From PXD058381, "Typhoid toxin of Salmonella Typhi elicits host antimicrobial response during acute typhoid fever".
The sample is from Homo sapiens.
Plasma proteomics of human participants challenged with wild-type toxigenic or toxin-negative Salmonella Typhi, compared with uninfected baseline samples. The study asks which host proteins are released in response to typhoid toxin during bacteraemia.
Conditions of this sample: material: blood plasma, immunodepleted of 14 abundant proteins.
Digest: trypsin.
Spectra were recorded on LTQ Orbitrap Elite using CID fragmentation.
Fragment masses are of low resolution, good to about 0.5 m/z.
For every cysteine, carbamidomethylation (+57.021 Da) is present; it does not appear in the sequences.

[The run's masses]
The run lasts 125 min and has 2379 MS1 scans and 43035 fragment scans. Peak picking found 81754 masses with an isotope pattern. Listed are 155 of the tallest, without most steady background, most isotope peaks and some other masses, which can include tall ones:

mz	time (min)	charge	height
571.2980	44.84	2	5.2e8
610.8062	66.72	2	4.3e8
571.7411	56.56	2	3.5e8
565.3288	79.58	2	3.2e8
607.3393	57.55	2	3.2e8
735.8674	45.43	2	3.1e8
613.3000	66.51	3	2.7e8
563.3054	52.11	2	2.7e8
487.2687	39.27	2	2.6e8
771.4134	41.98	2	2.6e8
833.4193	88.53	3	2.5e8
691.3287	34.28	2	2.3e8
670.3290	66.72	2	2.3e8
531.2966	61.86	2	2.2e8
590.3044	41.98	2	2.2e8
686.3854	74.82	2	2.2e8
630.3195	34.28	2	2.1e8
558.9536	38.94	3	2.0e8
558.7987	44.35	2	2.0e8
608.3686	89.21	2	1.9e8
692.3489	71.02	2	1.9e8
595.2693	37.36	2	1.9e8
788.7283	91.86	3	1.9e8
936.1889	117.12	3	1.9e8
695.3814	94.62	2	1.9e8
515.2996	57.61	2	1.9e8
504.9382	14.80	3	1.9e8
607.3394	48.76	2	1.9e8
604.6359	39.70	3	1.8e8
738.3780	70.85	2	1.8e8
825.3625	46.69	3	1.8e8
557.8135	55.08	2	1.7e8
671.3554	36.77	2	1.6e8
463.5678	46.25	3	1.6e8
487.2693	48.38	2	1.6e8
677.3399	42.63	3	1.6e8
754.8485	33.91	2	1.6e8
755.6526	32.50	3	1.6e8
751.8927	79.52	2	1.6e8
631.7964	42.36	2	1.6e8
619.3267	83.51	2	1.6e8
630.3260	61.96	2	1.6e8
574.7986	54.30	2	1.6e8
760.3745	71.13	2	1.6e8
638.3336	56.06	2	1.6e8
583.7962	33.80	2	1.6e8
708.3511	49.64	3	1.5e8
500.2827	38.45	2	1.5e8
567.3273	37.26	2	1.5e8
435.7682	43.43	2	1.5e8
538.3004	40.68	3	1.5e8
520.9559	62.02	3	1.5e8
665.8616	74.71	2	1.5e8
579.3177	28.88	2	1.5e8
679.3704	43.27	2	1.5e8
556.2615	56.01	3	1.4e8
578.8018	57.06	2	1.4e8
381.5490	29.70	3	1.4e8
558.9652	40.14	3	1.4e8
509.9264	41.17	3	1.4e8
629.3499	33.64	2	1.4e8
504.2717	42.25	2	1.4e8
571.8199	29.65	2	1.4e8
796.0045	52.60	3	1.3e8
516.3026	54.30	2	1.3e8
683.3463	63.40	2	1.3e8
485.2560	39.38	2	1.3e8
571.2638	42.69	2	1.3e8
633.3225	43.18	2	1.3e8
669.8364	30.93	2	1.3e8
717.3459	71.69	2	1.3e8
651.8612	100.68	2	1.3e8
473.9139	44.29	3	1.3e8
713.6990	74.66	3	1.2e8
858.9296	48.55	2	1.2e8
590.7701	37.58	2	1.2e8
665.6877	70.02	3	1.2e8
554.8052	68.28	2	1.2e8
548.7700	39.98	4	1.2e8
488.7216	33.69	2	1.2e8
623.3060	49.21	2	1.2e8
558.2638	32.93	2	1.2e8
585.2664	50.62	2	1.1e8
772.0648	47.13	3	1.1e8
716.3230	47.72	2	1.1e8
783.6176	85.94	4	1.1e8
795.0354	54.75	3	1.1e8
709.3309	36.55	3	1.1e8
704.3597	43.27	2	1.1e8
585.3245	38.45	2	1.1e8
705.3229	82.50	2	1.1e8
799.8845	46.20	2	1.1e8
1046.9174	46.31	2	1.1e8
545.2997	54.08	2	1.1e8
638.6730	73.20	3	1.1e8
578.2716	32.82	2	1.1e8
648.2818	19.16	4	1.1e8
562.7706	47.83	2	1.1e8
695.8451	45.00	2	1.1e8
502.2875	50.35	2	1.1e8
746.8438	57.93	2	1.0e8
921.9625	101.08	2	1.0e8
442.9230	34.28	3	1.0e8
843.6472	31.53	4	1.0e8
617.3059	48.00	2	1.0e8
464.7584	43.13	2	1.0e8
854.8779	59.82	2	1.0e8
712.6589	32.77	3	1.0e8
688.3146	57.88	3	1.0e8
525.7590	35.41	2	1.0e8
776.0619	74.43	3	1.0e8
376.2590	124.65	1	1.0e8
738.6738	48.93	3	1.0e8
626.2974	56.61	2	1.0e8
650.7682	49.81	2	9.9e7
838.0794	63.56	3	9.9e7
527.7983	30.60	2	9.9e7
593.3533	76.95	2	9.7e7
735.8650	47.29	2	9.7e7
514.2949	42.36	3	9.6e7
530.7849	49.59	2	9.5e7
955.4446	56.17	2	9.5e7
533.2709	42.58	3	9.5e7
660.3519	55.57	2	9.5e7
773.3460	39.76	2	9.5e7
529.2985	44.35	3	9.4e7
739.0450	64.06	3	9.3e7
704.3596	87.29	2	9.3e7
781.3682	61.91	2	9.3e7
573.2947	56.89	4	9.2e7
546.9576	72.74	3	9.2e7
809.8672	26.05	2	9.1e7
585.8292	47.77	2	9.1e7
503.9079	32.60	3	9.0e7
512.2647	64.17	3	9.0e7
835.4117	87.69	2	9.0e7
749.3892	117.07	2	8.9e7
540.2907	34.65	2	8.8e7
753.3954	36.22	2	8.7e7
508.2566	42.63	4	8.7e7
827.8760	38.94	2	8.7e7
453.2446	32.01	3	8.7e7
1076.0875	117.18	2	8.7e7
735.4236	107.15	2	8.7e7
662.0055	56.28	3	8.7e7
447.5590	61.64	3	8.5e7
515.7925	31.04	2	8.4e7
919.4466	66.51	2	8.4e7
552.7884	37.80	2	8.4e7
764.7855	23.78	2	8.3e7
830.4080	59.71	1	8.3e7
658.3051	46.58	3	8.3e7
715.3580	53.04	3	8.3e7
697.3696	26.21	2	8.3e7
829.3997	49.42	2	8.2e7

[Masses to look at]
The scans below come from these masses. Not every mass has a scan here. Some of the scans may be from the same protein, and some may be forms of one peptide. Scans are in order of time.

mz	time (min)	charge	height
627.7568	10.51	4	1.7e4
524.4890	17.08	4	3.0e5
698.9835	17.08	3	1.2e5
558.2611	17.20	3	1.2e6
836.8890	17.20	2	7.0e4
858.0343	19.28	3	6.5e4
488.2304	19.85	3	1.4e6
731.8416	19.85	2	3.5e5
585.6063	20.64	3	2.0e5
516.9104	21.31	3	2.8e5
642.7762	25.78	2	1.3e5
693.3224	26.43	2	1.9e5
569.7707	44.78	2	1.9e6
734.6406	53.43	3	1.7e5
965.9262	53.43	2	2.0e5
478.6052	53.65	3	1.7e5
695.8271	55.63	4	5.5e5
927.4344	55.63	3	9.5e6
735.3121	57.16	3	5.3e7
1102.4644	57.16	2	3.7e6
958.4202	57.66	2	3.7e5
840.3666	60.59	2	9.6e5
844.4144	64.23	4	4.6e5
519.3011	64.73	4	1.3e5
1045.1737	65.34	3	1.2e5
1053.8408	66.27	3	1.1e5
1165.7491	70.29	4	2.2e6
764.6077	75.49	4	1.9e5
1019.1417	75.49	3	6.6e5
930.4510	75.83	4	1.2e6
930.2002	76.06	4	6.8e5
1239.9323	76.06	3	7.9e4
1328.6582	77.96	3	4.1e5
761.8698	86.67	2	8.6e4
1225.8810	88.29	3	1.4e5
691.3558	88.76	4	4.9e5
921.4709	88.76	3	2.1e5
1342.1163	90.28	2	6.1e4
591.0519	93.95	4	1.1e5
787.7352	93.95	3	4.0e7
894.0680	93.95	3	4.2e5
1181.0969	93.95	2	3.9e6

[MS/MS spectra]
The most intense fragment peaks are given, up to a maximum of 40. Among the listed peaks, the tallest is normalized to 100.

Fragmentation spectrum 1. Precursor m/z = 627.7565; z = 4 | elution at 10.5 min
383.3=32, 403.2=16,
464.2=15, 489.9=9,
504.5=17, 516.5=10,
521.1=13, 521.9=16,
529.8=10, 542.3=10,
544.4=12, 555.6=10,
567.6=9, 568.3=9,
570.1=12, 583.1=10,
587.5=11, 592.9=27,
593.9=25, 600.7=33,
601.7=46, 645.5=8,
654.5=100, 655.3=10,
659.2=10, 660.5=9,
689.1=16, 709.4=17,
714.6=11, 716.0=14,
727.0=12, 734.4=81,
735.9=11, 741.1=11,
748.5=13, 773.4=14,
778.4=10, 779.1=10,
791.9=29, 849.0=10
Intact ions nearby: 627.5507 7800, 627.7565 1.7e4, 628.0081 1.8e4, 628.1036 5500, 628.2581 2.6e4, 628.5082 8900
Fragment ions: 654.5 = y11 2+ | 734.4 = y12 2+ +C | 791.9 = y13 2+ +D | 849.0 = y14 2+ +N | 383.3 = b3 +RLL | 601.7 = b10 2+
Possible identities:
#1 RLLCN[Ammonia-loss]GDNDCGDQSDEANCRR: very weak
#2 RLLCNGDN[Ammonia-loss]DCGDQSDEANCRR: very weak
Source protein: Complement component C8 beta chain (C8B, P07358), if the peptide is right

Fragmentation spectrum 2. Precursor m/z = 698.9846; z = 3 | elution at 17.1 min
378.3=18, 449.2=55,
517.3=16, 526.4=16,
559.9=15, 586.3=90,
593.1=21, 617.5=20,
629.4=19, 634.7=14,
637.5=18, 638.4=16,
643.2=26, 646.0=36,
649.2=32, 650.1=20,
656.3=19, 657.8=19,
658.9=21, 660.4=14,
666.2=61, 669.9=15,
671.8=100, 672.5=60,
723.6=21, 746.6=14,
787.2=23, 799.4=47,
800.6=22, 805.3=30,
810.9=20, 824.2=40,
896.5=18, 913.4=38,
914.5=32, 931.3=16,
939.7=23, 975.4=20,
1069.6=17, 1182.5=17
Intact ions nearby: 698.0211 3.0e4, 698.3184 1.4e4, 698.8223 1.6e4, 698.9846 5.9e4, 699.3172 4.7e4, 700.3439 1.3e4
Fragment ions: 378.3 = y3 +CAK | 449.2 = y4 +A | 586.3 = y5 +H | 799.4 = y7 +NV | 913.4 = y8 +N | 646.0 = y11 2+ +YTL | 656.3 = y17 3+ | 805.3 = b7 | 1069.6 = b9 +YT | 1182.5 = b10 +L | 649.2 = b11 2+ +N | 824.2 = b14 2+ +NVH | 896.5 = y8-NH3 | 787.2 = b7-H2O | 526.4 = b9-H2O 2+ | 746.6 = b13-H2O 2+ | 939.7 = b16 2+ or y16-NH3 2+ | 800.6 = y7 iso1
Possible identities:
#1 EAM[Oxidation]ERGDYTLNNVHACAK: very strong
Source protein: Complement component C8 beta chain (C8B, P07358)

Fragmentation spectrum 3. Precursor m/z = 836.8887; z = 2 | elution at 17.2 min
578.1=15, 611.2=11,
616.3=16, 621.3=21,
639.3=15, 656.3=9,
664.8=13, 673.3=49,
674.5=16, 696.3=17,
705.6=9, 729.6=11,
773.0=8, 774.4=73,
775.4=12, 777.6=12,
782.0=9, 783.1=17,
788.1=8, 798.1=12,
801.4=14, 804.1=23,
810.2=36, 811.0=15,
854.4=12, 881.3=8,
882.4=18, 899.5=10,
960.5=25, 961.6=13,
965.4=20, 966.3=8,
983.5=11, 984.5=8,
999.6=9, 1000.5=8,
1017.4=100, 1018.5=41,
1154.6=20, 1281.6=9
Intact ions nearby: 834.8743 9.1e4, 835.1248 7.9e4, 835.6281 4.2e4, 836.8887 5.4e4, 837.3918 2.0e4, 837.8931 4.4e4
Fragment ions: 616.3 = y6 | 673.3 = y7 +G | 774.4 = y8 +T | 960.5 = y9 +W | 1017.4 = y10 +G | 1154.6 = y11 +H | 664.8 = y13 2+ +SS | 729.6 = y14 2+ +E | 773.0 = y15 2+ +S | 899.5 = b8 | 639.3 = b6-NH3 | 696.3 = b7-NH3 | 881.3 = b8-H2O | 882.4 = b8-NH3 | 578.1 = y11 2+ or b11 2+ | 621.3 = y12 2+ or b12 2+ | 656.3 = y7-NH3 or b6 | 674.5 = y7 iso1 | 775.4 = y8 iso1 | 961.6 = y9 iso1 | 1018.5 = y10 iso1
Possible identities:
#1 QSESSHGWTGPSTGVR: very strong
Source protein: Filaggrin (FLG, P20930), a common contaminant

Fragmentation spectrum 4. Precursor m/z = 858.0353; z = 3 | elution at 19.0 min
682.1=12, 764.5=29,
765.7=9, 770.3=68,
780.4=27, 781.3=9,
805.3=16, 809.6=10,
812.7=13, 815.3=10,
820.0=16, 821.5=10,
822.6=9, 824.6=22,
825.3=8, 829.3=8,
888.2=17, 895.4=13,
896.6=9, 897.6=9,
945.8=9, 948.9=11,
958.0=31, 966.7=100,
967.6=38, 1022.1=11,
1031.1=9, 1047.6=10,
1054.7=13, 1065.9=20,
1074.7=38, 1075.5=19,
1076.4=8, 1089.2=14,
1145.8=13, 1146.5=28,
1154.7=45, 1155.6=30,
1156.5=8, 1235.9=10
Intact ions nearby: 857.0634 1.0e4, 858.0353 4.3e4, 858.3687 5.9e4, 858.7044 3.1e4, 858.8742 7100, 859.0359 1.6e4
Fragment ions: 780.4 = y6 | 895.4 = y7 +D | 966.7 = y16 2+ | 1031.1 = y17 2+ +E | 1074.7 = y18 2+ +S | 1154.7 = y19 2+ +C | 770.3 = y19 3+ | 1235.9 = y20 2+ +Y | 824.6 = y20 3+ | 781.3 = y6 iso1
Possible identities:
#1 TYCSEPEKVDKD[Dehydrated]NEDFQESNR: very weak
#2 TYCSEPEKVD[Dehydrated]KDNEDFQESNR: very weak
Source protein: Ceruloplasmin (CP, P00450), if the peptide is right

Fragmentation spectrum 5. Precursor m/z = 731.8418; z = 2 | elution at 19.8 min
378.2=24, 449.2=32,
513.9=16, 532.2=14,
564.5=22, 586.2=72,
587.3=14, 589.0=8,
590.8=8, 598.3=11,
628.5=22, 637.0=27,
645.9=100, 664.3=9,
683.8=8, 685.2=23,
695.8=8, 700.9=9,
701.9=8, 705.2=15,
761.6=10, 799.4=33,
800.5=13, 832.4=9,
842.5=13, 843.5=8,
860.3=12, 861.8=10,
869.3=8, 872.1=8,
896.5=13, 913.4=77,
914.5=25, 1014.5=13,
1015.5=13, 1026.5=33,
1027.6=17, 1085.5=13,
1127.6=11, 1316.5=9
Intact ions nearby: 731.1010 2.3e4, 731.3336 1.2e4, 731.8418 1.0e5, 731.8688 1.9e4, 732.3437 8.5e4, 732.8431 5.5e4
Relative to scan 2, the neutral mass is about 632.26 Da lighter. The peaks in common include that scan's y3, y4, y5, y7, y8 and y11 2+.
Fragment ions: 378.2 = y3 +CAK | 449.2 = y4 +A | 586.2 = y5 +H | 685.2 = y6 +V | 799.4 = y7 +N | 913.4 = y8 +N | 1026.5 = y9 +L | 513.9 = y9 2+ | 1127.6 = y10 +T | 564.5 = y10 2+ | 645.9 = y11 2+ +Y | 664.3 = b6 | 1014.5 = b9 +NVH | 1085.5 = b10 +A | 1316.5 = b12 +CA | 896.5 = y8-NH3 | 637.0 = y11-H2O 2+ | 532.2 = b5-H2O | 860.3 = b8-NH3 | 587.3 = y5 iso1 | 800.5 = y7 iso1 | 914.5 = y8 iso1 | 1027.6 = y9 iso1
Possible identities:
#1 GDYTLNNVHACAK: very strong
Source protein: Complement component C8 beta chain (C8B, P07358)

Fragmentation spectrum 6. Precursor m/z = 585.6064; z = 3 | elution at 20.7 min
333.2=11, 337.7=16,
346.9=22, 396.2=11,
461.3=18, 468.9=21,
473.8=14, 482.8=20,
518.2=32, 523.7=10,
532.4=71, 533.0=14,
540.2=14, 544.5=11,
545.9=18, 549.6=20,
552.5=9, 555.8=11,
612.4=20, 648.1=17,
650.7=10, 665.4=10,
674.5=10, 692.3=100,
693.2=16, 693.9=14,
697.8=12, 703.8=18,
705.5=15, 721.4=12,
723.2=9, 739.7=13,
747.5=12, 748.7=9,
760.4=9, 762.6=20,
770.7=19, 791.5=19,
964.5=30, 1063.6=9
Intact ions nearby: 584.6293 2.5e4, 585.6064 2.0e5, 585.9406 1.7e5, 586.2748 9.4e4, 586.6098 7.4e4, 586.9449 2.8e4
Fragment ions: 333.2 = y3 +TGR | 461.3 = y4 +Q | 532.4 = y5 +A | 692.3 = y6 +C | 346.9 = y6 2+ | 791.5 = y7 +V | 396.2 = y7 2+ | 770.7 = y13 2+ | 760.4 = b6 | 964.5 = b8 +GF | 482.8 = b8 2+ | 1063.6 = b9 +V | 612.4 = b10 2+ +C | 648.1 = b11 2+ +A | 762.6 = b13 2+ +QT | 473.8 = b8-H2O 2+ | 693.2 = y6 iso1
Possible identities:
#1 SQVRCEGFVCAQTGR: very strong
Source protein: Complement component C8 beta chain (C8B, P07358)

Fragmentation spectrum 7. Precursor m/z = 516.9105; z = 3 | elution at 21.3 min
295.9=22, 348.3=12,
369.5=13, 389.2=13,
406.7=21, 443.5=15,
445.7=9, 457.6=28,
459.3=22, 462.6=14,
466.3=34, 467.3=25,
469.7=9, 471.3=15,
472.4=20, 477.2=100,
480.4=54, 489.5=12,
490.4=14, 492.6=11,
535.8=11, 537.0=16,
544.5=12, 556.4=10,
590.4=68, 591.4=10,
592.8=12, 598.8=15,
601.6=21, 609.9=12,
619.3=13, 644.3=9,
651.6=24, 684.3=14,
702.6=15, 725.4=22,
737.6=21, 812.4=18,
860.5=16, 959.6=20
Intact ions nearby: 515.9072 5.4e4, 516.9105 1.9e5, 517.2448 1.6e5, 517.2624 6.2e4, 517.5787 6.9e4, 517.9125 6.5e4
Fragment ions: 348.3 = y3 +SNK | 477.2 = y4 +E | 590.4 = y5 +I | 295.9 = y5 2+ | 737.6 = y6 +F | 369.5 = y6 2+ | 725.4 = y12 2+ | 812.4 = b7 | 406.7 = b7 2+ | 959.6 = b8 +F | 480.4 = b8 2+ | 537.0 = b9 2+ +I | 601.6 = b10 2+ +E | 459.3 = y4-H2O | 591.4 = y5 iso1
Possible identities:
#1 VNKDD[Dehydrated]EEFIESNK: very weak
#2 VNKD[Dehydrated]DEEFIESNK: very weak
#3 VNKDDEE[Dehydrated]FIESNK: very weak
#4 VNKDDE[Dehydrated]EFIESNK: very weak
Source protein: Ceruloplasmin (CP, P00450)

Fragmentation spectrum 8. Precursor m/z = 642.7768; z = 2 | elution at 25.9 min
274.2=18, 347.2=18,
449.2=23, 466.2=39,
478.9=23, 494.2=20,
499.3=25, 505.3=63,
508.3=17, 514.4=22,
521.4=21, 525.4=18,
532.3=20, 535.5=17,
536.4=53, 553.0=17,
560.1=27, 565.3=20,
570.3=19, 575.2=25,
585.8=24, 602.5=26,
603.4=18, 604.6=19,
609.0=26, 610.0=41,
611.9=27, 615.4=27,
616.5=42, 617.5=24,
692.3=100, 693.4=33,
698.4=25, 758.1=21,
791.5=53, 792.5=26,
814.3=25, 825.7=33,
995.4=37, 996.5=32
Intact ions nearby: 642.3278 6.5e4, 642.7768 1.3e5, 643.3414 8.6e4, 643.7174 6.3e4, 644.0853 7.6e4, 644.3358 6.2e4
Compared with scan 6, this peptide measures about 470.26 Da lighter. The peaks in common include scan 6's y5, y6 and y7. Shifted by that mass: that scan's b8 to 494.2 (b4 here).
Fragment ions: 532.3 = y5 | 692.3 = y6 +C | 791.5 = y7 +V | 995.4 = y9 +GF | 347.2 = b3 +CEG | 494.2 = b4 +F | 514.4 = y5-H2O | 575.2 = b5-H2O | 466.2 = a4 | 693.4 = y6 iso1 | 792.5 = y7 iso1
Possible identities:
#1 CEGFVCAQTGR: very strong
Source protein: Complement component C8 beta chain (C8B, P07358)

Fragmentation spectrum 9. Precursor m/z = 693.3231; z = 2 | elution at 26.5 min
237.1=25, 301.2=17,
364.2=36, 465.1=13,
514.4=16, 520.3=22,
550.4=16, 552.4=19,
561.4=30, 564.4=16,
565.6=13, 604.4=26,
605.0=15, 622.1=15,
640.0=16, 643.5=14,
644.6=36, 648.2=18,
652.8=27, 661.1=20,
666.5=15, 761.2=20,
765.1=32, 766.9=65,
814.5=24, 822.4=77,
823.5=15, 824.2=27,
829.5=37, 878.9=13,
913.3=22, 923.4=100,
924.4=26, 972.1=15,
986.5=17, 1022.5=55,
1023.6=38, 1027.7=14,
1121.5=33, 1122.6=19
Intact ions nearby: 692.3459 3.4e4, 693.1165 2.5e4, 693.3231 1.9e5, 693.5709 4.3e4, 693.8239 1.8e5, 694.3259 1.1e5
Fragment ions: 520.3 = y5 | 822.4 = y8 +GNM | 923.4 = y9 +T | 1022.5 = y10 +V | 1121.5 = y11 +V | 561.4 = y11 2+ | 364.2 = b3 +TYV | 564.4 = b5 +VT | 237.1 = a2 | 823.5 = y8 iso1 | 924.4 = y9 iso1 | 1023.6 = y10 iso1 | 1122.6 = y11 iso1
Possible identities:
#1 TYVVTGNMGSNDK: very strong
Source protein: Desmoglein-1 (DSG1, Q02413), a common contaminant

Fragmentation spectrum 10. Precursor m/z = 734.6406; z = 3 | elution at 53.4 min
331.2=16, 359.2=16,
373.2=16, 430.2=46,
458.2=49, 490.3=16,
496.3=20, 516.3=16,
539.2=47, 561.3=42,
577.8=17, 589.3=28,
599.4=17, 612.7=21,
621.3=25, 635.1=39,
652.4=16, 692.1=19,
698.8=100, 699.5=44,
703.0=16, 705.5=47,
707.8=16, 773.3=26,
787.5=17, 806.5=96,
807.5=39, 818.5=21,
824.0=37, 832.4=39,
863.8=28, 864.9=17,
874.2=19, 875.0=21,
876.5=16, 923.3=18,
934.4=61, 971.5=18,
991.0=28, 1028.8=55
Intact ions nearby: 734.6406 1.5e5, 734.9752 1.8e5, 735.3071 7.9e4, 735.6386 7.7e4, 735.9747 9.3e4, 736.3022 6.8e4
Fragment ions: 539.2 = y4 | 652.4 = y5 +L | 806.5 = y7 +PG | 787.5 = b7 | 577.8 = b10 2+ +M[Oxidation]YG | 698.8 = b12 2+ +NQ | 832.4 = b15 2+ +PGL | 1028.8 = b18 2+ +TMC | 635.1 = y11 2+ or b11 2+ | 934.4 = y8 or b8 | 807.5 = y7 iso1
Possible identities:
#1 MHS[Dehydrated]MNGFM[Oxidation]YGNQPGLTMCK: very weak
#2 M[Oxidation]HS[Dehydrated]MNGFMYGNQPGLTMCK: very weak
#3 MHS[Dehydrated]M[Oxidation]NGFMYGNQPGLTMCK: very weak
Source protein: Ceruloplasmin (CP, P00450), if the peptide is right

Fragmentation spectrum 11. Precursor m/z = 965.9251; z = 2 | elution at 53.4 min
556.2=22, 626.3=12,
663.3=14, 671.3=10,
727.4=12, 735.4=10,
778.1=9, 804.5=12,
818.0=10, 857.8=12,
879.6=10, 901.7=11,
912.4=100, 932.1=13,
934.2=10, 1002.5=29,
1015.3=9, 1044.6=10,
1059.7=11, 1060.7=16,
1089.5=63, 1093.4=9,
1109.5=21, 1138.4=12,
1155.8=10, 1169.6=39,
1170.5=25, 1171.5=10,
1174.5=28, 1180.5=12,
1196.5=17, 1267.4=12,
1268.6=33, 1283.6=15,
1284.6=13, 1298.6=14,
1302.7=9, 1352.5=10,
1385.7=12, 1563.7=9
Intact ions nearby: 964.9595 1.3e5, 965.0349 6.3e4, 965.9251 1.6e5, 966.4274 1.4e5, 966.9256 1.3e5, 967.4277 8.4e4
Fragment ions: 663.3 = y5 | 778.1 = y6 +D | 1109.5 = y9 +PYA | 1196.5 = y10 +S | 1352.5 = y12 +GV | 735.4 = b7 | 1268.6 = b12 | 804.5 = b8-H2O
Possible identities:
#1 FLCTGGVSPYADP[Oxidation]NTCR: very weak
Source protein: Complement factor B (CFB, P00751), if the peptide is right

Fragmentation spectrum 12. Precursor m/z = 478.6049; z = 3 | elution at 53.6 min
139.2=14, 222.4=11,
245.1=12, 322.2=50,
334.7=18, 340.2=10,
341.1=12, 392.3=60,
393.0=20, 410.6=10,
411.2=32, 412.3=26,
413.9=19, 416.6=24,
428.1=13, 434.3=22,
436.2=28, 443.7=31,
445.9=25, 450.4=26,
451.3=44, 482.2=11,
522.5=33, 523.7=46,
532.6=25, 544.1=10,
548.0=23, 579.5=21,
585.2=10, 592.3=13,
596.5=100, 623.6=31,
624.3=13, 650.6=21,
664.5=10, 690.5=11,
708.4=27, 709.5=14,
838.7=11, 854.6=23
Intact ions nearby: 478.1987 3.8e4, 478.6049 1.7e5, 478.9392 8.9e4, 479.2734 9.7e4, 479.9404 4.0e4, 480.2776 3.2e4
Fragment ions: 322.2 = y2 +FR | 451.3 = y3 +E | 579.5 = y4 +K | 708.4 = y5 +E | 411.2 = y6 2+ +L | 532.6 = y8 2+ +EL | 596.5 = y9 2+ +K | 434.3 = y3-NH3 | 482.2 = b4-H2O | 548.0 = b9-H2O 2+ | 709.5 = y5 iso1
Possible identities:
#1 ELKELLEKEFR: very strong
Source protein: Filaggrin (FLG, P20930), a common contaminant

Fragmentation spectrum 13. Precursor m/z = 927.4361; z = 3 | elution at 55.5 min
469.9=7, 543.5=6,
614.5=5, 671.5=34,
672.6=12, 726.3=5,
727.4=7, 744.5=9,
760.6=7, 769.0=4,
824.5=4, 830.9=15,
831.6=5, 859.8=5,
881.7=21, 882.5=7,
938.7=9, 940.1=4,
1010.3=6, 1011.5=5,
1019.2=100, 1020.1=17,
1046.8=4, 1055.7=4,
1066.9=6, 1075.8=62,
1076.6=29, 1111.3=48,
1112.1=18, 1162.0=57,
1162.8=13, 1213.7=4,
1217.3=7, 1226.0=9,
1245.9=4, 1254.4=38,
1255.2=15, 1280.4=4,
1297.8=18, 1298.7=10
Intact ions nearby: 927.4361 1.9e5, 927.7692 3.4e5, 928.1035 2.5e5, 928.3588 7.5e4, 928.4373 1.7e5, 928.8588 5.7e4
Fragment ions: 671.5 = y6 | 938.7 = y9 +PGI | 469.9 = y9 2+ | 760.6 = y14 2+ | 881.7 = y17 2+ +NGA | 1019.2 = y19 2+ +CD | 1075.8 = y20 2+ +I | 1111.3 = y21 2+ +A | 1162.0 = y22 2+ +T | 1226.0 = y23 2+ +Q | 1254.4 = y24 2+ +G | 1297.8 = y25 2+ +S | 744.5 = b7 | 1055.7 = b20 2+ | 726.3 = b7-H2O | 727.4 = b7-NH3 | 672.6 = y6 iso1
Possible identities:
#1 WSGQTAICDNGAGYCSNPGIPIGTRK: strong
Source protein: Complement factor B (CFB, P00751)

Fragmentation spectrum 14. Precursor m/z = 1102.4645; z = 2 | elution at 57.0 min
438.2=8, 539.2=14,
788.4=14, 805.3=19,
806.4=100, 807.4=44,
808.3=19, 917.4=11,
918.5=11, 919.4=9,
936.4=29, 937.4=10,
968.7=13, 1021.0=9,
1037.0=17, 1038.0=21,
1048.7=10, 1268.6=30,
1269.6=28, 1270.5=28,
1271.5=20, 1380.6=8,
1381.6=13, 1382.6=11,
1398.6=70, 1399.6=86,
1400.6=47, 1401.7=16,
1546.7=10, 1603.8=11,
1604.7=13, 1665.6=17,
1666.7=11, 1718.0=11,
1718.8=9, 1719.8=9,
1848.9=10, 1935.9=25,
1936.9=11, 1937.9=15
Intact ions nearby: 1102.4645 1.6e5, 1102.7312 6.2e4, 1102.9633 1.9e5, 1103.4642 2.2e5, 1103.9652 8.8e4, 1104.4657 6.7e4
Fragment ions: 438.2 = y3 +MCK | 539.2 = y4 +T | 806.4 = y7 +PGL | 1048.7 = y9 +NQ | 1268.6 = y11 +YG | 1399.6 = y12 +M | 1546.7 = y13 +F | 1603.8 = y14 +G | 1718.0 = y15 +N | 1848.9 = y16 +M | 1935.9 = y17 +S | 968.7 = y17 2+ | 1037.0 = y18 2+ +H | 805.3 = b7 | 936.4 = b8 +M | 1270.5 = b11 +YGN | 1398.6 = b12 +Q | 1665.6 = b15 +PGL | 917.4 = y8-NH3 | 788.4 = b7-NH3 | 1380.6 = b12-H2O | 1381.6 = b12-NH3 | 807.4 = y7 iso1 | 937.4 = b8 iso1 | 1269.6 = y11 iso1 | 1271.5 = b11 iso1 | 1382.6 = b12-NH3 iso1 | 1400.6 = y12 iso1 | 1604.7 = y14 iso1 | 1666.7 = b15 iso1 | 1718.8 = y15 iso1 | 1936.9 = y17 iso1
Possible identities:
#1 MHSMNGFMYGNQPGLTMCK: very strong
Source protein: Ceruloplasmin (CP, P00450)

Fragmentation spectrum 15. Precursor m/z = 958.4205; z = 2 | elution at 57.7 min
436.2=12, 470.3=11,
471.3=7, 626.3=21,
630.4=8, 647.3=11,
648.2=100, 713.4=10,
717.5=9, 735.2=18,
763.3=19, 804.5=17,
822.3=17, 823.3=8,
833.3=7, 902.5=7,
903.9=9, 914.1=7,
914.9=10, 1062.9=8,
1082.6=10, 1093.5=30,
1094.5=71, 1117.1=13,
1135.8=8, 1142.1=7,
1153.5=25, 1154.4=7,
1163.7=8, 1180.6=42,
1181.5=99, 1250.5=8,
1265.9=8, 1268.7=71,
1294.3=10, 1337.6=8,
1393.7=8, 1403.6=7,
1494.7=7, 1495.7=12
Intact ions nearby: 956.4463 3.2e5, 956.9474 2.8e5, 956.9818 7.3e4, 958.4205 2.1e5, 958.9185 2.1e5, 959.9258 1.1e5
Fragment ions: 436.2 = y3 +TCR | 648.2 = y5 +PN[Deamidated] | 763.3 = y6 +D | 1094.5 = y9 +PYA | 1181.5 = y10 +S | 1495.7 = y14 | 735.2 = b7 | 822.3 = b8 +S | 1082.6 = b10 +PY | 1153.5 = b11 +A | 1268.7 = b12 +D | 630.4 = y5-H2O | 1163.7 = y10-H2O | 717.5 = b7-H2O | 804.5 = b8-H2O | 1250.5 = b12-H2O | 823.3 = b8 iso1 | 1154.4 = b11 iso1
Possible identities:
#1 FLCTGGVSPYADPN[Deamidated]TCR: weak
Source protein: Complement factor B (CFB, P00751), if the peptide is right

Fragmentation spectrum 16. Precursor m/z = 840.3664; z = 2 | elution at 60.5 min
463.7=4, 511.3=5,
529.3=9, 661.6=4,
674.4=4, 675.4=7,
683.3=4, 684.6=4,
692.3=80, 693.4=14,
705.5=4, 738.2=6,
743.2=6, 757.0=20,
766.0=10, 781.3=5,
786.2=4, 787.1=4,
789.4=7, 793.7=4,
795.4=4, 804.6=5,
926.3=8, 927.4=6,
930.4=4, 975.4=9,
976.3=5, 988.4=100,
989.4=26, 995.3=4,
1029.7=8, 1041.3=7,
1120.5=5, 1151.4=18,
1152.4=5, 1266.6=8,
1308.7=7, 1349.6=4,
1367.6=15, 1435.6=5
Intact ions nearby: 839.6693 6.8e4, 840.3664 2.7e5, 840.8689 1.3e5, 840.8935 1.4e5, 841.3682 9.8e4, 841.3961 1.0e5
Fragment ions: 988.4 = y8 | 1151.4 = y9 +Y | 529.3 = b5 | 692.3 = b6 +Y | 789.4 = b7 +P | 975.4 = b9 +GE | 1266.6 = b11 +QY | 1367.6 = b12 +T | 766.0 = b13 2+ +Y | 511.3 = b5-H2O | 674.4 = b6-H2O | 1349.6 = b12-H2O | 757.0 = b13-H2O 2+ | 693.4 = b6 iso1 | 976.3 = b9 iso1 | 989.4 = y8 iso1 | 1152.4 = y9 iso1
Possible identities:
#1 ADDKVYPGEQYTYM: very strong
Source protein: Ceruloplasmin (CP, P00450)

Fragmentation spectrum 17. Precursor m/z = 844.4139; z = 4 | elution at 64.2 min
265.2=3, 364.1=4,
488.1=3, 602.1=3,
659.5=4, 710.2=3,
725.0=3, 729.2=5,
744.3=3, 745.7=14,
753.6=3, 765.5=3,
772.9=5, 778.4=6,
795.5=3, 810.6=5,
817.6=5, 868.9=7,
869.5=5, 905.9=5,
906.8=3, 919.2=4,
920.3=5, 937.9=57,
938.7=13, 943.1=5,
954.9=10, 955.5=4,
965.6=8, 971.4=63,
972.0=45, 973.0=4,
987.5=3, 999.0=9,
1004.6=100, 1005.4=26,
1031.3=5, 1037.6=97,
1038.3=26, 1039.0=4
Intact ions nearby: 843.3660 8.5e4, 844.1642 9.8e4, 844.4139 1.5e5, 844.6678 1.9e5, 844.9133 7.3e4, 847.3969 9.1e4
Fragment ions: none made
Possible identities: unassigned

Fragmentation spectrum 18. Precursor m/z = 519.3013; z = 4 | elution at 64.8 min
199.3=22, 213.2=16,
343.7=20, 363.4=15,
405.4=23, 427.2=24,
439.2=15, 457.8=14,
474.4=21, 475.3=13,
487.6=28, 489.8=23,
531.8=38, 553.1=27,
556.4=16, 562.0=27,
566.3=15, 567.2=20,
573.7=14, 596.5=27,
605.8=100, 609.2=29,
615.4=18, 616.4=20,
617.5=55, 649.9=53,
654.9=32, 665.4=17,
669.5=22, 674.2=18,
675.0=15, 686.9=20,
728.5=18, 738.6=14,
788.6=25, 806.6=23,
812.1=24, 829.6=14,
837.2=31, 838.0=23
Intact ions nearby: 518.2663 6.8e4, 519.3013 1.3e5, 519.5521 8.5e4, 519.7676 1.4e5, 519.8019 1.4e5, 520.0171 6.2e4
Fragment ions: 556.4 = y5 | 806.6 = y7 +SY | 617.5 = y11 2+ | 674.2 = y12 2+ +I | 487.6 = y13 3+ +L | 837.2 = y15 2+ +VN | 615.4 = b5 | 728.5 = b6 +L | 788.6 = b14 2+ | 669.5 = b12-H2O 2+
Possible identities:
#1 KCLVNLIEKVASYGVKPR: very strong
Source protein: Complement factor B (CFB, P00751)

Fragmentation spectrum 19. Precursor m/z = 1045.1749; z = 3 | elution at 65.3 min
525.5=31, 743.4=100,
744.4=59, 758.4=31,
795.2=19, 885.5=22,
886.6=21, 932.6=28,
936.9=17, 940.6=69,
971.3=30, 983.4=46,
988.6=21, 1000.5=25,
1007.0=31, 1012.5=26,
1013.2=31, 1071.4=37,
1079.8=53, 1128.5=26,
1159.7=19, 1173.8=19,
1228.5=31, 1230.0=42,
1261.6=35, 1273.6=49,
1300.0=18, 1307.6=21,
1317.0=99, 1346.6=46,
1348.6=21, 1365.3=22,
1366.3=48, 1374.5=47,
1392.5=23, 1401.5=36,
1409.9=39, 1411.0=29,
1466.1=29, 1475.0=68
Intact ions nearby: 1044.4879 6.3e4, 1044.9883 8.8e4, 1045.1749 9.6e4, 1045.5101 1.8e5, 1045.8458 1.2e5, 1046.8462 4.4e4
Fragment ions: 525.5 = y4 | 932.6 = y7 +YED | 1159.7 = y9 +IN | 936.9 = y15 2+ | 1079.8 = y17 2+ +WV | 1230.0 = y20 2+ +NAD | 1273.6 = y21 2+ +S | 1317.0 = y22 2+ +S | 1374.5 = y23 2+ +D | 1409.9 = y24 2+ +A | 940.6 = y24 3+ | 983.4 = y25 3+ +E | 1012.5 = y26 3+ +S | 1261.6 = b12 | 1128.5 = y18-H2O 2+ or y18-NH3 2+
Possible identities:
#1 VSEADSSNADWVTKQLNEINYEDHKLK: strong
Source protein: Complement factor B (CFB, P00751)

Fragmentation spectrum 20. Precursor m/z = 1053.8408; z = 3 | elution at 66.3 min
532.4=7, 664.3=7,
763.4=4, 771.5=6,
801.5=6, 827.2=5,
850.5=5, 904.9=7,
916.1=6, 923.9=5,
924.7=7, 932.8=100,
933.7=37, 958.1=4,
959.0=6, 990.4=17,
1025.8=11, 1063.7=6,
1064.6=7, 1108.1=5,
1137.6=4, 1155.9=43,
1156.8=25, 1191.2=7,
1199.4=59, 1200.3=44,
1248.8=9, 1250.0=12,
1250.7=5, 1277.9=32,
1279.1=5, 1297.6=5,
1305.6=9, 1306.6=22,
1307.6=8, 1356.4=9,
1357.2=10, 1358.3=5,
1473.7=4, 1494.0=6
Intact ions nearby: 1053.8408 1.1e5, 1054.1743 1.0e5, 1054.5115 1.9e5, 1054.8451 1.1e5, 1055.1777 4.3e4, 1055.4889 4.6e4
Fragment ions: 1063.7 = y10 | 932.8 = y17 2+ | 990.4 = y18 2+ +D | 1025.8 = y19 2+ +A | 1155.9 = y21 2+ +PY | 1199.4 = y22 2+ +S | 1248.8 = y23 2+ +V | 1305.6 = y25 2+ +GG | 1356.4 = y26 2+ +T | 958.1 = y27 3+ +C | 664.3 = b6 | 763.4 = b7 +V | 850.5 = b8 +S
Possible identities:
#1 [Formyl]-FLCTGGVSPYADPNTCRGDSGGPLIVHKR: very weak
Source protein: Complement factor B (CFB, P00751), if the peptide is right

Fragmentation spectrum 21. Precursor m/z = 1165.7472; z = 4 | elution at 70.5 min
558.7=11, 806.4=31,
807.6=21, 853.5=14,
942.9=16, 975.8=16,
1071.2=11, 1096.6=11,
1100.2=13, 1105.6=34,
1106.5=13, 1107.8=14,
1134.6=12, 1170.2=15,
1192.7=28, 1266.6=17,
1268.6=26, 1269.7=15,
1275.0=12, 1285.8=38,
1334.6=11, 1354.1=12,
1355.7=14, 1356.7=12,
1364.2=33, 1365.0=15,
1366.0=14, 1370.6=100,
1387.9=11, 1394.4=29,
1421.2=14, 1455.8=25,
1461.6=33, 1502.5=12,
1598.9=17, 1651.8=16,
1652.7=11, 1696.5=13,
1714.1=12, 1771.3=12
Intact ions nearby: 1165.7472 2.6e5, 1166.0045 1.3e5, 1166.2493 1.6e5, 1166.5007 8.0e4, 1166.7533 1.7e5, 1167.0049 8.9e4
Fragment ions: 806.4 = y7 | 1105.6 = y10 +GNQ | 1268.6 = y11 +Y | 1100.2 = y28 3+ | 1714.1 = y29 2+ +E | 1370.6 = y35 3+ | 1394.4 = y36 3+ +A | 1107.8 = b19 2+ | 1285.8 = b33 3+ | 1461.6 = y38 3+ or b13-NH3 | 807.6 = y7 iso1 | 1269.7 = y11 iso1
Possible identities:
#1 MFTTAPDQVDKEDEDFQESNKMHSMN[Deamidated]GFMYGNQPGLTMCK: weak
#2 MFTTAPDQVDKEDEDFQESNKMHSMNGFMYGNQPGLTMCK picked at isotope +1: very weak
#3 MFTTAPDQVDKEDEDFQESN[Deamidated]KMHSMNGFMYGNQPGLTMCK: very weak
Source protein: Ceruloplasmin (CP, P00450), if the peptide is right

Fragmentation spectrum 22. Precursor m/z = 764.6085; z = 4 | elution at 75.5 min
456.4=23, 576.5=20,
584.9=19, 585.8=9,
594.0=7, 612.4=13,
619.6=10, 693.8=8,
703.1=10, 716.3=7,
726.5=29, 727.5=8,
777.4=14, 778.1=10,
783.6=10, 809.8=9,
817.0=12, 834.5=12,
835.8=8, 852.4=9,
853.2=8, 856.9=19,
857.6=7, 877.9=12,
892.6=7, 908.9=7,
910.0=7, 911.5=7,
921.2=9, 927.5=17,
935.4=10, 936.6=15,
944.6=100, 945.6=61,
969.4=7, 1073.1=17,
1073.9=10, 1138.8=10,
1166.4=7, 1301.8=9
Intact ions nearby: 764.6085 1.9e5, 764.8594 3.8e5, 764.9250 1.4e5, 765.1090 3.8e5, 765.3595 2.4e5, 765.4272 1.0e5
Fragment ions: 456.4 = y4 | 612.4 = y6 +GV | 726.5 = y7 +N | 783.6 = y8 +G | 911.5 = y9 +Q | 892.6 = y16 2+ | 877.9 = y23 3+ | 908.9 = b15 2+ | 944.6 = b16 2+ +A | 1073.1 = b18 2+ +PC | 834.5 = b22 3+ | 727.5 = y7 iso1
Possible identities:
#1 [Gln->pyro-Glu]-QALEEFQKEVSSCHCAPCQGNGVPVLK: strong
Source protein: Complement component C8 beta chain (C8B, P07358)

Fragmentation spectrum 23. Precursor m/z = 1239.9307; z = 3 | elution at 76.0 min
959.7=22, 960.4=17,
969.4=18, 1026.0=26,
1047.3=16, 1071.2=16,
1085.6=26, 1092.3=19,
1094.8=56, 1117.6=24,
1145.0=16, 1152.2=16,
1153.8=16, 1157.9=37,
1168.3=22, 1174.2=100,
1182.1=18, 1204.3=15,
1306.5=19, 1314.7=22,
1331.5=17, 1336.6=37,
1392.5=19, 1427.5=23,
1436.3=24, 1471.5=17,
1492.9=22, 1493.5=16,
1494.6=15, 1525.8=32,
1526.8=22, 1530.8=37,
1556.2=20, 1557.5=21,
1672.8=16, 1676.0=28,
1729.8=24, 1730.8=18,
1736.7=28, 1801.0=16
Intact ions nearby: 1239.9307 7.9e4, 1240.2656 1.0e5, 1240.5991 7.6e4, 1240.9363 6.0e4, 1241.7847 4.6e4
Fragment ions: 1672.8 = y14 | 1729.8 = y15 +G | 1801.0 = y16 +A | 969.4 = y17 2+ +H | 1026.0 = y18 2+ +I | 1094.8 = y19 2+ +H | 1152.2 = y20 2+ +D | 1525.8 = y26 2+ | 1117.6 = y28 3+ +WL | 1174.2 = y30 3+ +GI | 1314.7 = b11 | 1530.8 = b13 +TD | 959.7 = b16 2+ +HIH | 1153.8 = b20 2+ | 1204.3 = b21 2+ +T | 1336.6 = b23 2+ +TY | 1436.3 = b25 2+ +TV | 1492.9 = b26 2+ +L | 1157.9 = b30 3+ | 1427.5 = b25-H2O 2+ | 1730.8 = y15 iso1
Possible identities:
#1 TPGIWLLHCHVTDHIHAGMETTYTVLQNEDTK: strong
Source protein: Ceruloplasmin (CP, P00450)

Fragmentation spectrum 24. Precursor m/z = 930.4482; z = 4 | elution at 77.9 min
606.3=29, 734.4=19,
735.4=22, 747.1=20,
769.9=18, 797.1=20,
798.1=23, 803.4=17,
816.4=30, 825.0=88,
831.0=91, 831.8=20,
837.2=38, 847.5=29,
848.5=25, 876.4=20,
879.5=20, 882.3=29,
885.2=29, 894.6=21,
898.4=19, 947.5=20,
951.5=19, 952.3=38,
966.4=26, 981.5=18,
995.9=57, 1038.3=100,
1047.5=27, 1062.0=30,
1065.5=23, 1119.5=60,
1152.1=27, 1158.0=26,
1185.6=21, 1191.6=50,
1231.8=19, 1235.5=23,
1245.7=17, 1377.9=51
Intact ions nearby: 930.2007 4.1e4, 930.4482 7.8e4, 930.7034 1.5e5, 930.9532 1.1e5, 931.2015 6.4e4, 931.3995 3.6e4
Fragment ions: 606.3 = y5 | 734.4 = y6 +Q | 847.5 = y7 +L | 1047.5 = y9 +TV | 1152.1 = y20 2+ | 803.4 = b21 3+ | 995.9 = b26 3+ | 1038.3 = b27 3+ +Q | 1119.5 = b29 3+ +NE | 1158.0 = b30 3+ +D | 1191.6 = b31 3+ +T | 1245.7 = b22-H2O 2+ | 1377.9 = b24-H2O 2+ | 837.2 = y14 2+ or b22 3+
Possible identities:
#1 TPGIWLLHCHVTDHIHAGMETTYTVLQNEDTK picked at isotope +1: weak
#2 TPGIWLLHCHVTDHIHAGMETTYTVLQN[Deamidated]EDTK: very weak
#3 TPGIWLLHCHVTDHIHAGMETTYTVLQ[Deamidated]NEDTK: very weak
Source protein: Ceruloplasmin (CP, P00450), if the peptide is right

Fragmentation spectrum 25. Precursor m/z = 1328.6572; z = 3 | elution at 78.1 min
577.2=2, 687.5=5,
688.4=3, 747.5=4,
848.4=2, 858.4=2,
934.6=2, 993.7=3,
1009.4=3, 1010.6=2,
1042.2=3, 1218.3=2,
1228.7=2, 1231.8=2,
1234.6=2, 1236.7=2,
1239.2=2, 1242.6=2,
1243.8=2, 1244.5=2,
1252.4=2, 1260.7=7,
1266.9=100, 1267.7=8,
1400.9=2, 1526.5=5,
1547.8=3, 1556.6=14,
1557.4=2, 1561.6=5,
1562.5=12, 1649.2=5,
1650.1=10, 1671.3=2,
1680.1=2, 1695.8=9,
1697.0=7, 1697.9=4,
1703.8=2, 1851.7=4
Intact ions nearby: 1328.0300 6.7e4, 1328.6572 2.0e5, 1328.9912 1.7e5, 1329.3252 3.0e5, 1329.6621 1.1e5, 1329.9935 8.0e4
Fragment ions: 687.5 = y6 | 1695.8 = y16 | 848.4 = y16 2+ | 1561.6 = y28 2+ | 1260.7 = b13 | 1649.2 = b31 2+ | 688.4 = y6 iso1 | 1697.0 = y16 iso1
Possible identities:
#1 SVPPSASHVAPTETFTYEWTVPKEVGPTNADPVCLAK picked at isotope +1: very weak
#2 SVPPSASHVAPTETFTYEWTVPKEVGPTN[Deamidated]ADPVCLAK: very weak
Source protein: Ceruloplasmin (CP, P00450), if the peptide is right

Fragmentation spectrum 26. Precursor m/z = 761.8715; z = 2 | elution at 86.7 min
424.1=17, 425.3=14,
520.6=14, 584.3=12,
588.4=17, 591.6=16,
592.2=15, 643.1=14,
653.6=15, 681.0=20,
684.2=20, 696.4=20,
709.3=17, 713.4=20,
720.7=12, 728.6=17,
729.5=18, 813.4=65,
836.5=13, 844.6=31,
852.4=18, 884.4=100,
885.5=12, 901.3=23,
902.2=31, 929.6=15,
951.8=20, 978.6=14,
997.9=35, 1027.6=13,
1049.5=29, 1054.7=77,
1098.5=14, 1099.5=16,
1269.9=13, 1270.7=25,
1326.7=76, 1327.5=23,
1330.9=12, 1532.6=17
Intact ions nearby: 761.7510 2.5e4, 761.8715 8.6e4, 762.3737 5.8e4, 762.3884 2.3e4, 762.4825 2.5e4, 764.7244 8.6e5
Fragment ions: 653.6 = y5 | 813.4 = y6 +C | 884.4 = y7 +A | 997.9 = y8 +L | 1054.7 = y9 +G | 592.2 = y10 2+ +Q | 1326.7 = y12 +GS | 713.4 = y13 2+ +V | 1098.5 = b11 | 852.4 = b9-H2O | 885.5 = y7 iso1 | 1327.5 = y12 iso1
Possible identities:
#1 PVGSQGLACEVSYR: very strong
Source protein: Complement component C8 beta chain (C8B, P07358)

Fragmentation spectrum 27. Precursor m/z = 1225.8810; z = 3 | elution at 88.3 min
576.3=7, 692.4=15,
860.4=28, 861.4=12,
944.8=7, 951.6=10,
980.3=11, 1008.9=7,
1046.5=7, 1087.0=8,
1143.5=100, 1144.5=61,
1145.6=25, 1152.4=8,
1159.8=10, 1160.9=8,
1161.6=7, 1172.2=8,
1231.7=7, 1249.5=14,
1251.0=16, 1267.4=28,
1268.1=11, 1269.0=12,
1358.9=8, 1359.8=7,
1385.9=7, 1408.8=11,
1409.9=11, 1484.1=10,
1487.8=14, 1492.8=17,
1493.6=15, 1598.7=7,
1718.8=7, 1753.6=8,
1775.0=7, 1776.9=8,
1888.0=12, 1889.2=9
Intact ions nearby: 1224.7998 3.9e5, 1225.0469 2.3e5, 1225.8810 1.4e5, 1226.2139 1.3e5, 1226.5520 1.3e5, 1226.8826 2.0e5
Fragment ions: 860.4 = y8 | 1046.5 = y10 +GE | 1143.5 = y11 +P | 1487.8 = y14 +EQS | 951.6 = y18 2+ | 1492.8 = y27 2+ | 692.4 = b6 | 1775.0 = b15 | 1888.0 = b16 +L | 944.8 = b16 2+ | 980.3 = b17 2+ +A | 1159.8 = b20 2+ +TEE | 1267.4 = b22 2+ +QS | 1408.8 = b25 2+ +PGE | 1598.7 = y15-H2O | 1249.5 = b11-NH3 | 861.4 = y8 iso1 | 1144.5 = y11 iso1 | 1889.2 = b16 iso1
Possible identities:
#1 ADDKVYPGEQYTYMLLATEEQSPGEGD[Dehydrated]GNCVTR: very weak
#2 ADDKVYPGEQYTYMLLATEEQSPGEGDGNCVT[Dehydrated]R: very weak
Source protein: Ceruloplasmin (CP, P00450), if the peptide is right

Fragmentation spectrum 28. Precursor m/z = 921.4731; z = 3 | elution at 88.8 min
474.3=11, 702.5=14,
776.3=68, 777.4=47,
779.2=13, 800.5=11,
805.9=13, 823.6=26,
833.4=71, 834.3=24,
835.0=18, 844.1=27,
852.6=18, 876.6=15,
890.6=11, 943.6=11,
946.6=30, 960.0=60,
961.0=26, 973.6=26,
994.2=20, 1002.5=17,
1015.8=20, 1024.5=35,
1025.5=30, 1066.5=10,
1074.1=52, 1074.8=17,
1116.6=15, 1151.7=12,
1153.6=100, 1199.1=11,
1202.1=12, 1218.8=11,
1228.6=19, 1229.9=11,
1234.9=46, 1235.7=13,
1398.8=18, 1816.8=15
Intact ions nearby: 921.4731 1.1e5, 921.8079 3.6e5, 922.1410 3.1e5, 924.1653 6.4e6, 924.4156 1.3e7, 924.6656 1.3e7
Fragment ions: 776.3 = y6 | 833.4 = y7 +G | 946.6 = y8 +I | 1116.6 = y10 +GL | 960.0 = y17 2+ | 1024.5 = y18 2+ +E | 1074.1 = y19 2+ +V | 1234.9 = y22 2+ +YSA | 1398.8 = b12 | 1816.8 = b16 | 994.2 = b18 2+ +IG | 1228.6 = b22 2+ | 1015.8 = y18-H2O 2+ | 823.6 = y22 3+ or b14 2+ | 844.1 = b7 or b15-NH3 2+ | 834.3 = y7 iso1
Possible identities:
#1 MYYSAVEPTKDIFTGLIGPMKICK: strong
Source protein: Ceruloplasmin (CP, P00450)

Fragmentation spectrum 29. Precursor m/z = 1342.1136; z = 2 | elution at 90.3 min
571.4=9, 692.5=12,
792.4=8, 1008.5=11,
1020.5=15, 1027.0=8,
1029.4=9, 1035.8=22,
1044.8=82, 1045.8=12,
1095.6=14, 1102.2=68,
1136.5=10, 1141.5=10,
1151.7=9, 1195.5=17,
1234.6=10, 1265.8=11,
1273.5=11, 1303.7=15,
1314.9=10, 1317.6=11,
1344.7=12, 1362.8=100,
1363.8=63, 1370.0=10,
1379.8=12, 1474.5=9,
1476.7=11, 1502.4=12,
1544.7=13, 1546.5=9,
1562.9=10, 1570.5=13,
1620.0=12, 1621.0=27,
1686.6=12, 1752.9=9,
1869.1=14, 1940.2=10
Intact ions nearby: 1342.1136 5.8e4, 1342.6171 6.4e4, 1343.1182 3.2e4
Fragment ions: 1008.5 = y8 | 1095.6 = y9 +S | 1265.8 = y11 +GL | 1362.8 = y12 +P | 1562.9 = y14 +SL | 1620.0 = y15 +G | 1044.8 = y19 2+ | 1102.2 = y20 2+ +N[Deamidated] | 1151.7 = y21 2+ +V | 1195.5 = y22 2+ +S | 1344.7 = y12-H2O | 1035.8 = y19-H2O 2+ | 1303.7 = b12-H2O | 1363.8 = y12 iso1
Possible identities:
#1 MYSVN[Deamidated]GYTFGSLPGLSMCAEDRVK: weak
Source protein: Ceruloplasmin (CP, P00450), if the peptide is right

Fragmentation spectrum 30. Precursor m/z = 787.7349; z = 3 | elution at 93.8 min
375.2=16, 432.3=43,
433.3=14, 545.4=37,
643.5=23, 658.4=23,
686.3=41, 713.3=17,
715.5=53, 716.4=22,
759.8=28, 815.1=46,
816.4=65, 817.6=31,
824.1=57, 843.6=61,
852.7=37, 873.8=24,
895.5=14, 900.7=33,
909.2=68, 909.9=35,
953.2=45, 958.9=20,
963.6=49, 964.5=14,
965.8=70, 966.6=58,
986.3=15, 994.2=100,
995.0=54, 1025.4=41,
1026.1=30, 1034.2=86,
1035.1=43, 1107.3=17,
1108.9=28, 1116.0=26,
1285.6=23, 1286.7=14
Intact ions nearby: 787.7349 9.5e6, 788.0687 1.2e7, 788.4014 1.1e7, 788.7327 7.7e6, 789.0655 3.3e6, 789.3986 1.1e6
Compared with scan 28, this peptide measures about 401.21 Da lighter. The peaks in common include that scan's b18 2+. Shifted by that mass, divided by the ion's charge: that scan's y6 to 375.2 (y3 here), y7 to 432.3 (y4 here), y8 to 545.4 (y5 here), y10 to 715.5 (y7 here), y17 2+ to 759.8 (y14 2+ here).
Fragment ions: 375.2 = y3 +PMK | 432.3 = y4 +G | 545.4 = y5 +I | 658.4 = y6 +L | 715.5 = y7 +G | 816.4 = y8 +T | 963.6 = y9 +F | 759.8 = y14 2+ | 873.8 = y16 2+ +VE | 1034.2 = y19 2+ +YSA | 1116.0 = y20 2+ +Y | 1285.6 = b11 | 643.5 = b11 2+ | 852.7 = b15 2+ | 965.8 = b17 2+ +LI | 994.2 = b18 2+ +G | 815.1 = b14-H2O 2+ or y15-H2O 2+ | 824.1 = y15 2+ or b14 2+ | 909.2 = y17 2+ or b16 2+ | 433.3 = y4 iso1 | 716.4 = y7 iso1 | 817.6 = y8 iso1 | 964.5 = y9 iso1 | 1286.7 = b11 iso1
Possible identities:
#1 MYYSAVEPTKDIFTGLIGPMK: very strong
Source protein: Ceruloplasmin (CP, P00450)

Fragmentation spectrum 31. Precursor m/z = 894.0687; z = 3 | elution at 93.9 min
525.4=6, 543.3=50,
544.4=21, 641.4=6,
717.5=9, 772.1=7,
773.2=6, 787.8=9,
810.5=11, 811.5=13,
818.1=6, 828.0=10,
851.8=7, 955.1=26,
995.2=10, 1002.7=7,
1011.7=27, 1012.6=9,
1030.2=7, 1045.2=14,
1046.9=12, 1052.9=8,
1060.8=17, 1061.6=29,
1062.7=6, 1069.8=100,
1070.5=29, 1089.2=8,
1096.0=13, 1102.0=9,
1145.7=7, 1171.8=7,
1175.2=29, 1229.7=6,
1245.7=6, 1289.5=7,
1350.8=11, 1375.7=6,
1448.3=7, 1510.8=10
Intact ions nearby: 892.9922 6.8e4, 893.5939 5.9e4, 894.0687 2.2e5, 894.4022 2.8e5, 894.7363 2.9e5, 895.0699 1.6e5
Fragment ions: none made
Possible identities: unassigned

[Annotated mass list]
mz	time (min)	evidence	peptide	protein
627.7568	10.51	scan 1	RLLCN[Ammonia-loss]GDNDCGDQSDEANCRR (only a guess)	C8B, if the peptide is right
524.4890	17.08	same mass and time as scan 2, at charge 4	EAM[Oxidation]ERGDYTLNNVHACAK	C8B
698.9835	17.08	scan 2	EAM[Oxidation]ERGDYTLNNVHACAK	C8B
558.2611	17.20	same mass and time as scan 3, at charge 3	QSESSHGWTGPSTGVR	FLG, a contaminant
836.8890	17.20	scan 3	QSESSHGWTGPSTGVR	FLG, a contaminant
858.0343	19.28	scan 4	TYCSEPEKVDKD[Dehydrated]NEDFQESNR (only a guess)	CP, if the peptide is right
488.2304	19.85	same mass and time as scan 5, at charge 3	GDYTLNNVHACAK	C8B
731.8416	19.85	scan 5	GDYTLNNVHACAK	C8B
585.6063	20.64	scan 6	SQVRCEGFVCAQTGR	C8B
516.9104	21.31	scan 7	VNKDD[Dehydrated]EEFIESNK (site uncertain)	CP
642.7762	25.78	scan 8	CEGFVCAQTGR	C8B
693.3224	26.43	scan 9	TYVVTGNMGSNDK	DSG1, a contaminant
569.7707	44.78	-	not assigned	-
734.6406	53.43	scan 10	MHS[Dehydrated]MNGFM[Oxidation]YGNQPGLTMCK (only a guess)	CP, if the peptide is right
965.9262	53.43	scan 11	FLCTGGVSPYADP[Oxidation]NTCR (only a guess)	CFB, if the peptide is right
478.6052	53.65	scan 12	ELKELLEKEFR	FLG, a contaminant
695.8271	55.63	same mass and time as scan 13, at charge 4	WSGQTAICDNGAGYCSNPGIPIGTRK	CFB
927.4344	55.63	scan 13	WSGQTAICDNGAGYCSNPGIPIGTRK	CFB
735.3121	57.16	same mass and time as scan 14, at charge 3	MHSMNGFMYGNQPGLTMCK	CP
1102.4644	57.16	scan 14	MHSMNGFMYGNQPGLTMCK	CP
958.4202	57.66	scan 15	FLCTGGVSPYADPN[Deamidated]TCR (only a guess)	CFB, if the peptide is right
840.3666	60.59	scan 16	ADDKVYPGEQYTYM	CP
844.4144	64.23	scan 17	not assigned	-
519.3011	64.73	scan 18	KCLVNLIEKVASYGVKPR	CFB
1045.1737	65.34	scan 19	VSEADSSNADWVTKQLNEINYEDHKLK	CFB
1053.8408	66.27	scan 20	[Formyl]-FLCTGGVSPYADPNTCRGDSGGPLIVHKR (only a guess)	CFB, if the peptide is right
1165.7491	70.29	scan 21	MFTTAPDQVDKEDEDFQESNKMHSMN[Deamidated]GFMYGNQPGLTMCK (only a guess)	CP, if the peptide is right
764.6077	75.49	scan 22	[Gln->pyro-Glu]-QALEEFQKEVSSCHCAPCQGNGVPVLK	C8B
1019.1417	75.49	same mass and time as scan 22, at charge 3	[Gln->pyro-Glu]-QALEEFQKEVSSCHCAPCQGNGVPVLK	C8B
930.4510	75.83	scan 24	TPGIWLLHCHVTDHIHAGMETTYTVLQNEDTK picked at isotope +1 (only a guess)	CP, if the peptide is right
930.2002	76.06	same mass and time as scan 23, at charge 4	TPGIWLLHCHVTDHIHAGMETTYTVLQNEDTK	CP
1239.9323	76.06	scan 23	TPGIWLLHCHVTDHIHAGMETTYTVLQNEDTK	CP
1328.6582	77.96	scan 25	SVPPSASHVAPTETFTYEWTVPKEVGPTNADPVCLAK picked at isotope +1 (only a guess)	CP, if the peptide is right
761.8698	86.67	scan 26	PVGSQGLACEVSYR	C8B
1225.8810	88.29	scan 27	ADDKVYPGEQYTYMLLATEEQSPGEGD[Dehydrated]GNCVTR (only a guess)	CP, if the peptide is right
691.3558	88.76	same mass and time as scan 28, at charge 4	MYYSAVEPTKDIFTGLIGPMKICK	CP
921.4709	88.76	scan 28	MYYSAVEPTKDIFTGLIGPMKICK	CP
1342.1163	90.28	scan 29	MYSVN[Deamidated]GYTFGSLPGLSMCAEDRVK (uncertain)	CP, if the peptide is right
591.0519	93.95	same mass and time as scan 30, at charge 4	MYYSAVEPTKDIFTGLIGPMK	CP
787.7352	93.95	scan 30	MYYSAVEPTKDIFTGLIGPMK	CP
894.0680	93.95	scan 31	not assigned	-
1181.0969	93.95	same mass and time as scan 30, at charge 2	MYYSAVEPTKDIFTGLIGPMK	CP

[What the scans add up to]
- Scans 2, 5, 6, 8, 22 and 26: 6 peptides of Complement component C8 beta chain (C8B, P07358). These scans cover residues 118-132, 363-380, 491-517 and 526-539 of its 591 residues. Scan 1 may belong here too.
- Scans 3 and 12: 2 peptides of Filaggrin (FLG, P20930), a common contaminant. These scans cover residues 32-42 and 802-817 of its 4061 residues.
- Scans 7, 14, 16, 23, 28 and 30: 6 peptides of Ceruloplasmin (CP, P00450). These scans cover residues 145-158, 538-561, 620-638, 945-957 and 1032-1063 of its 1065 residues. Scans 4, 10, 21, 24, 25, 27 and 29 may belong here too.
- Scans 13, 18 and 19: 3 peptides of Complement factor B (CFB, P00751). These scans cover residues 151-176, 291-308 and 324-350 of its 764 residues. Scans 11, 15 and 20 may belong here too.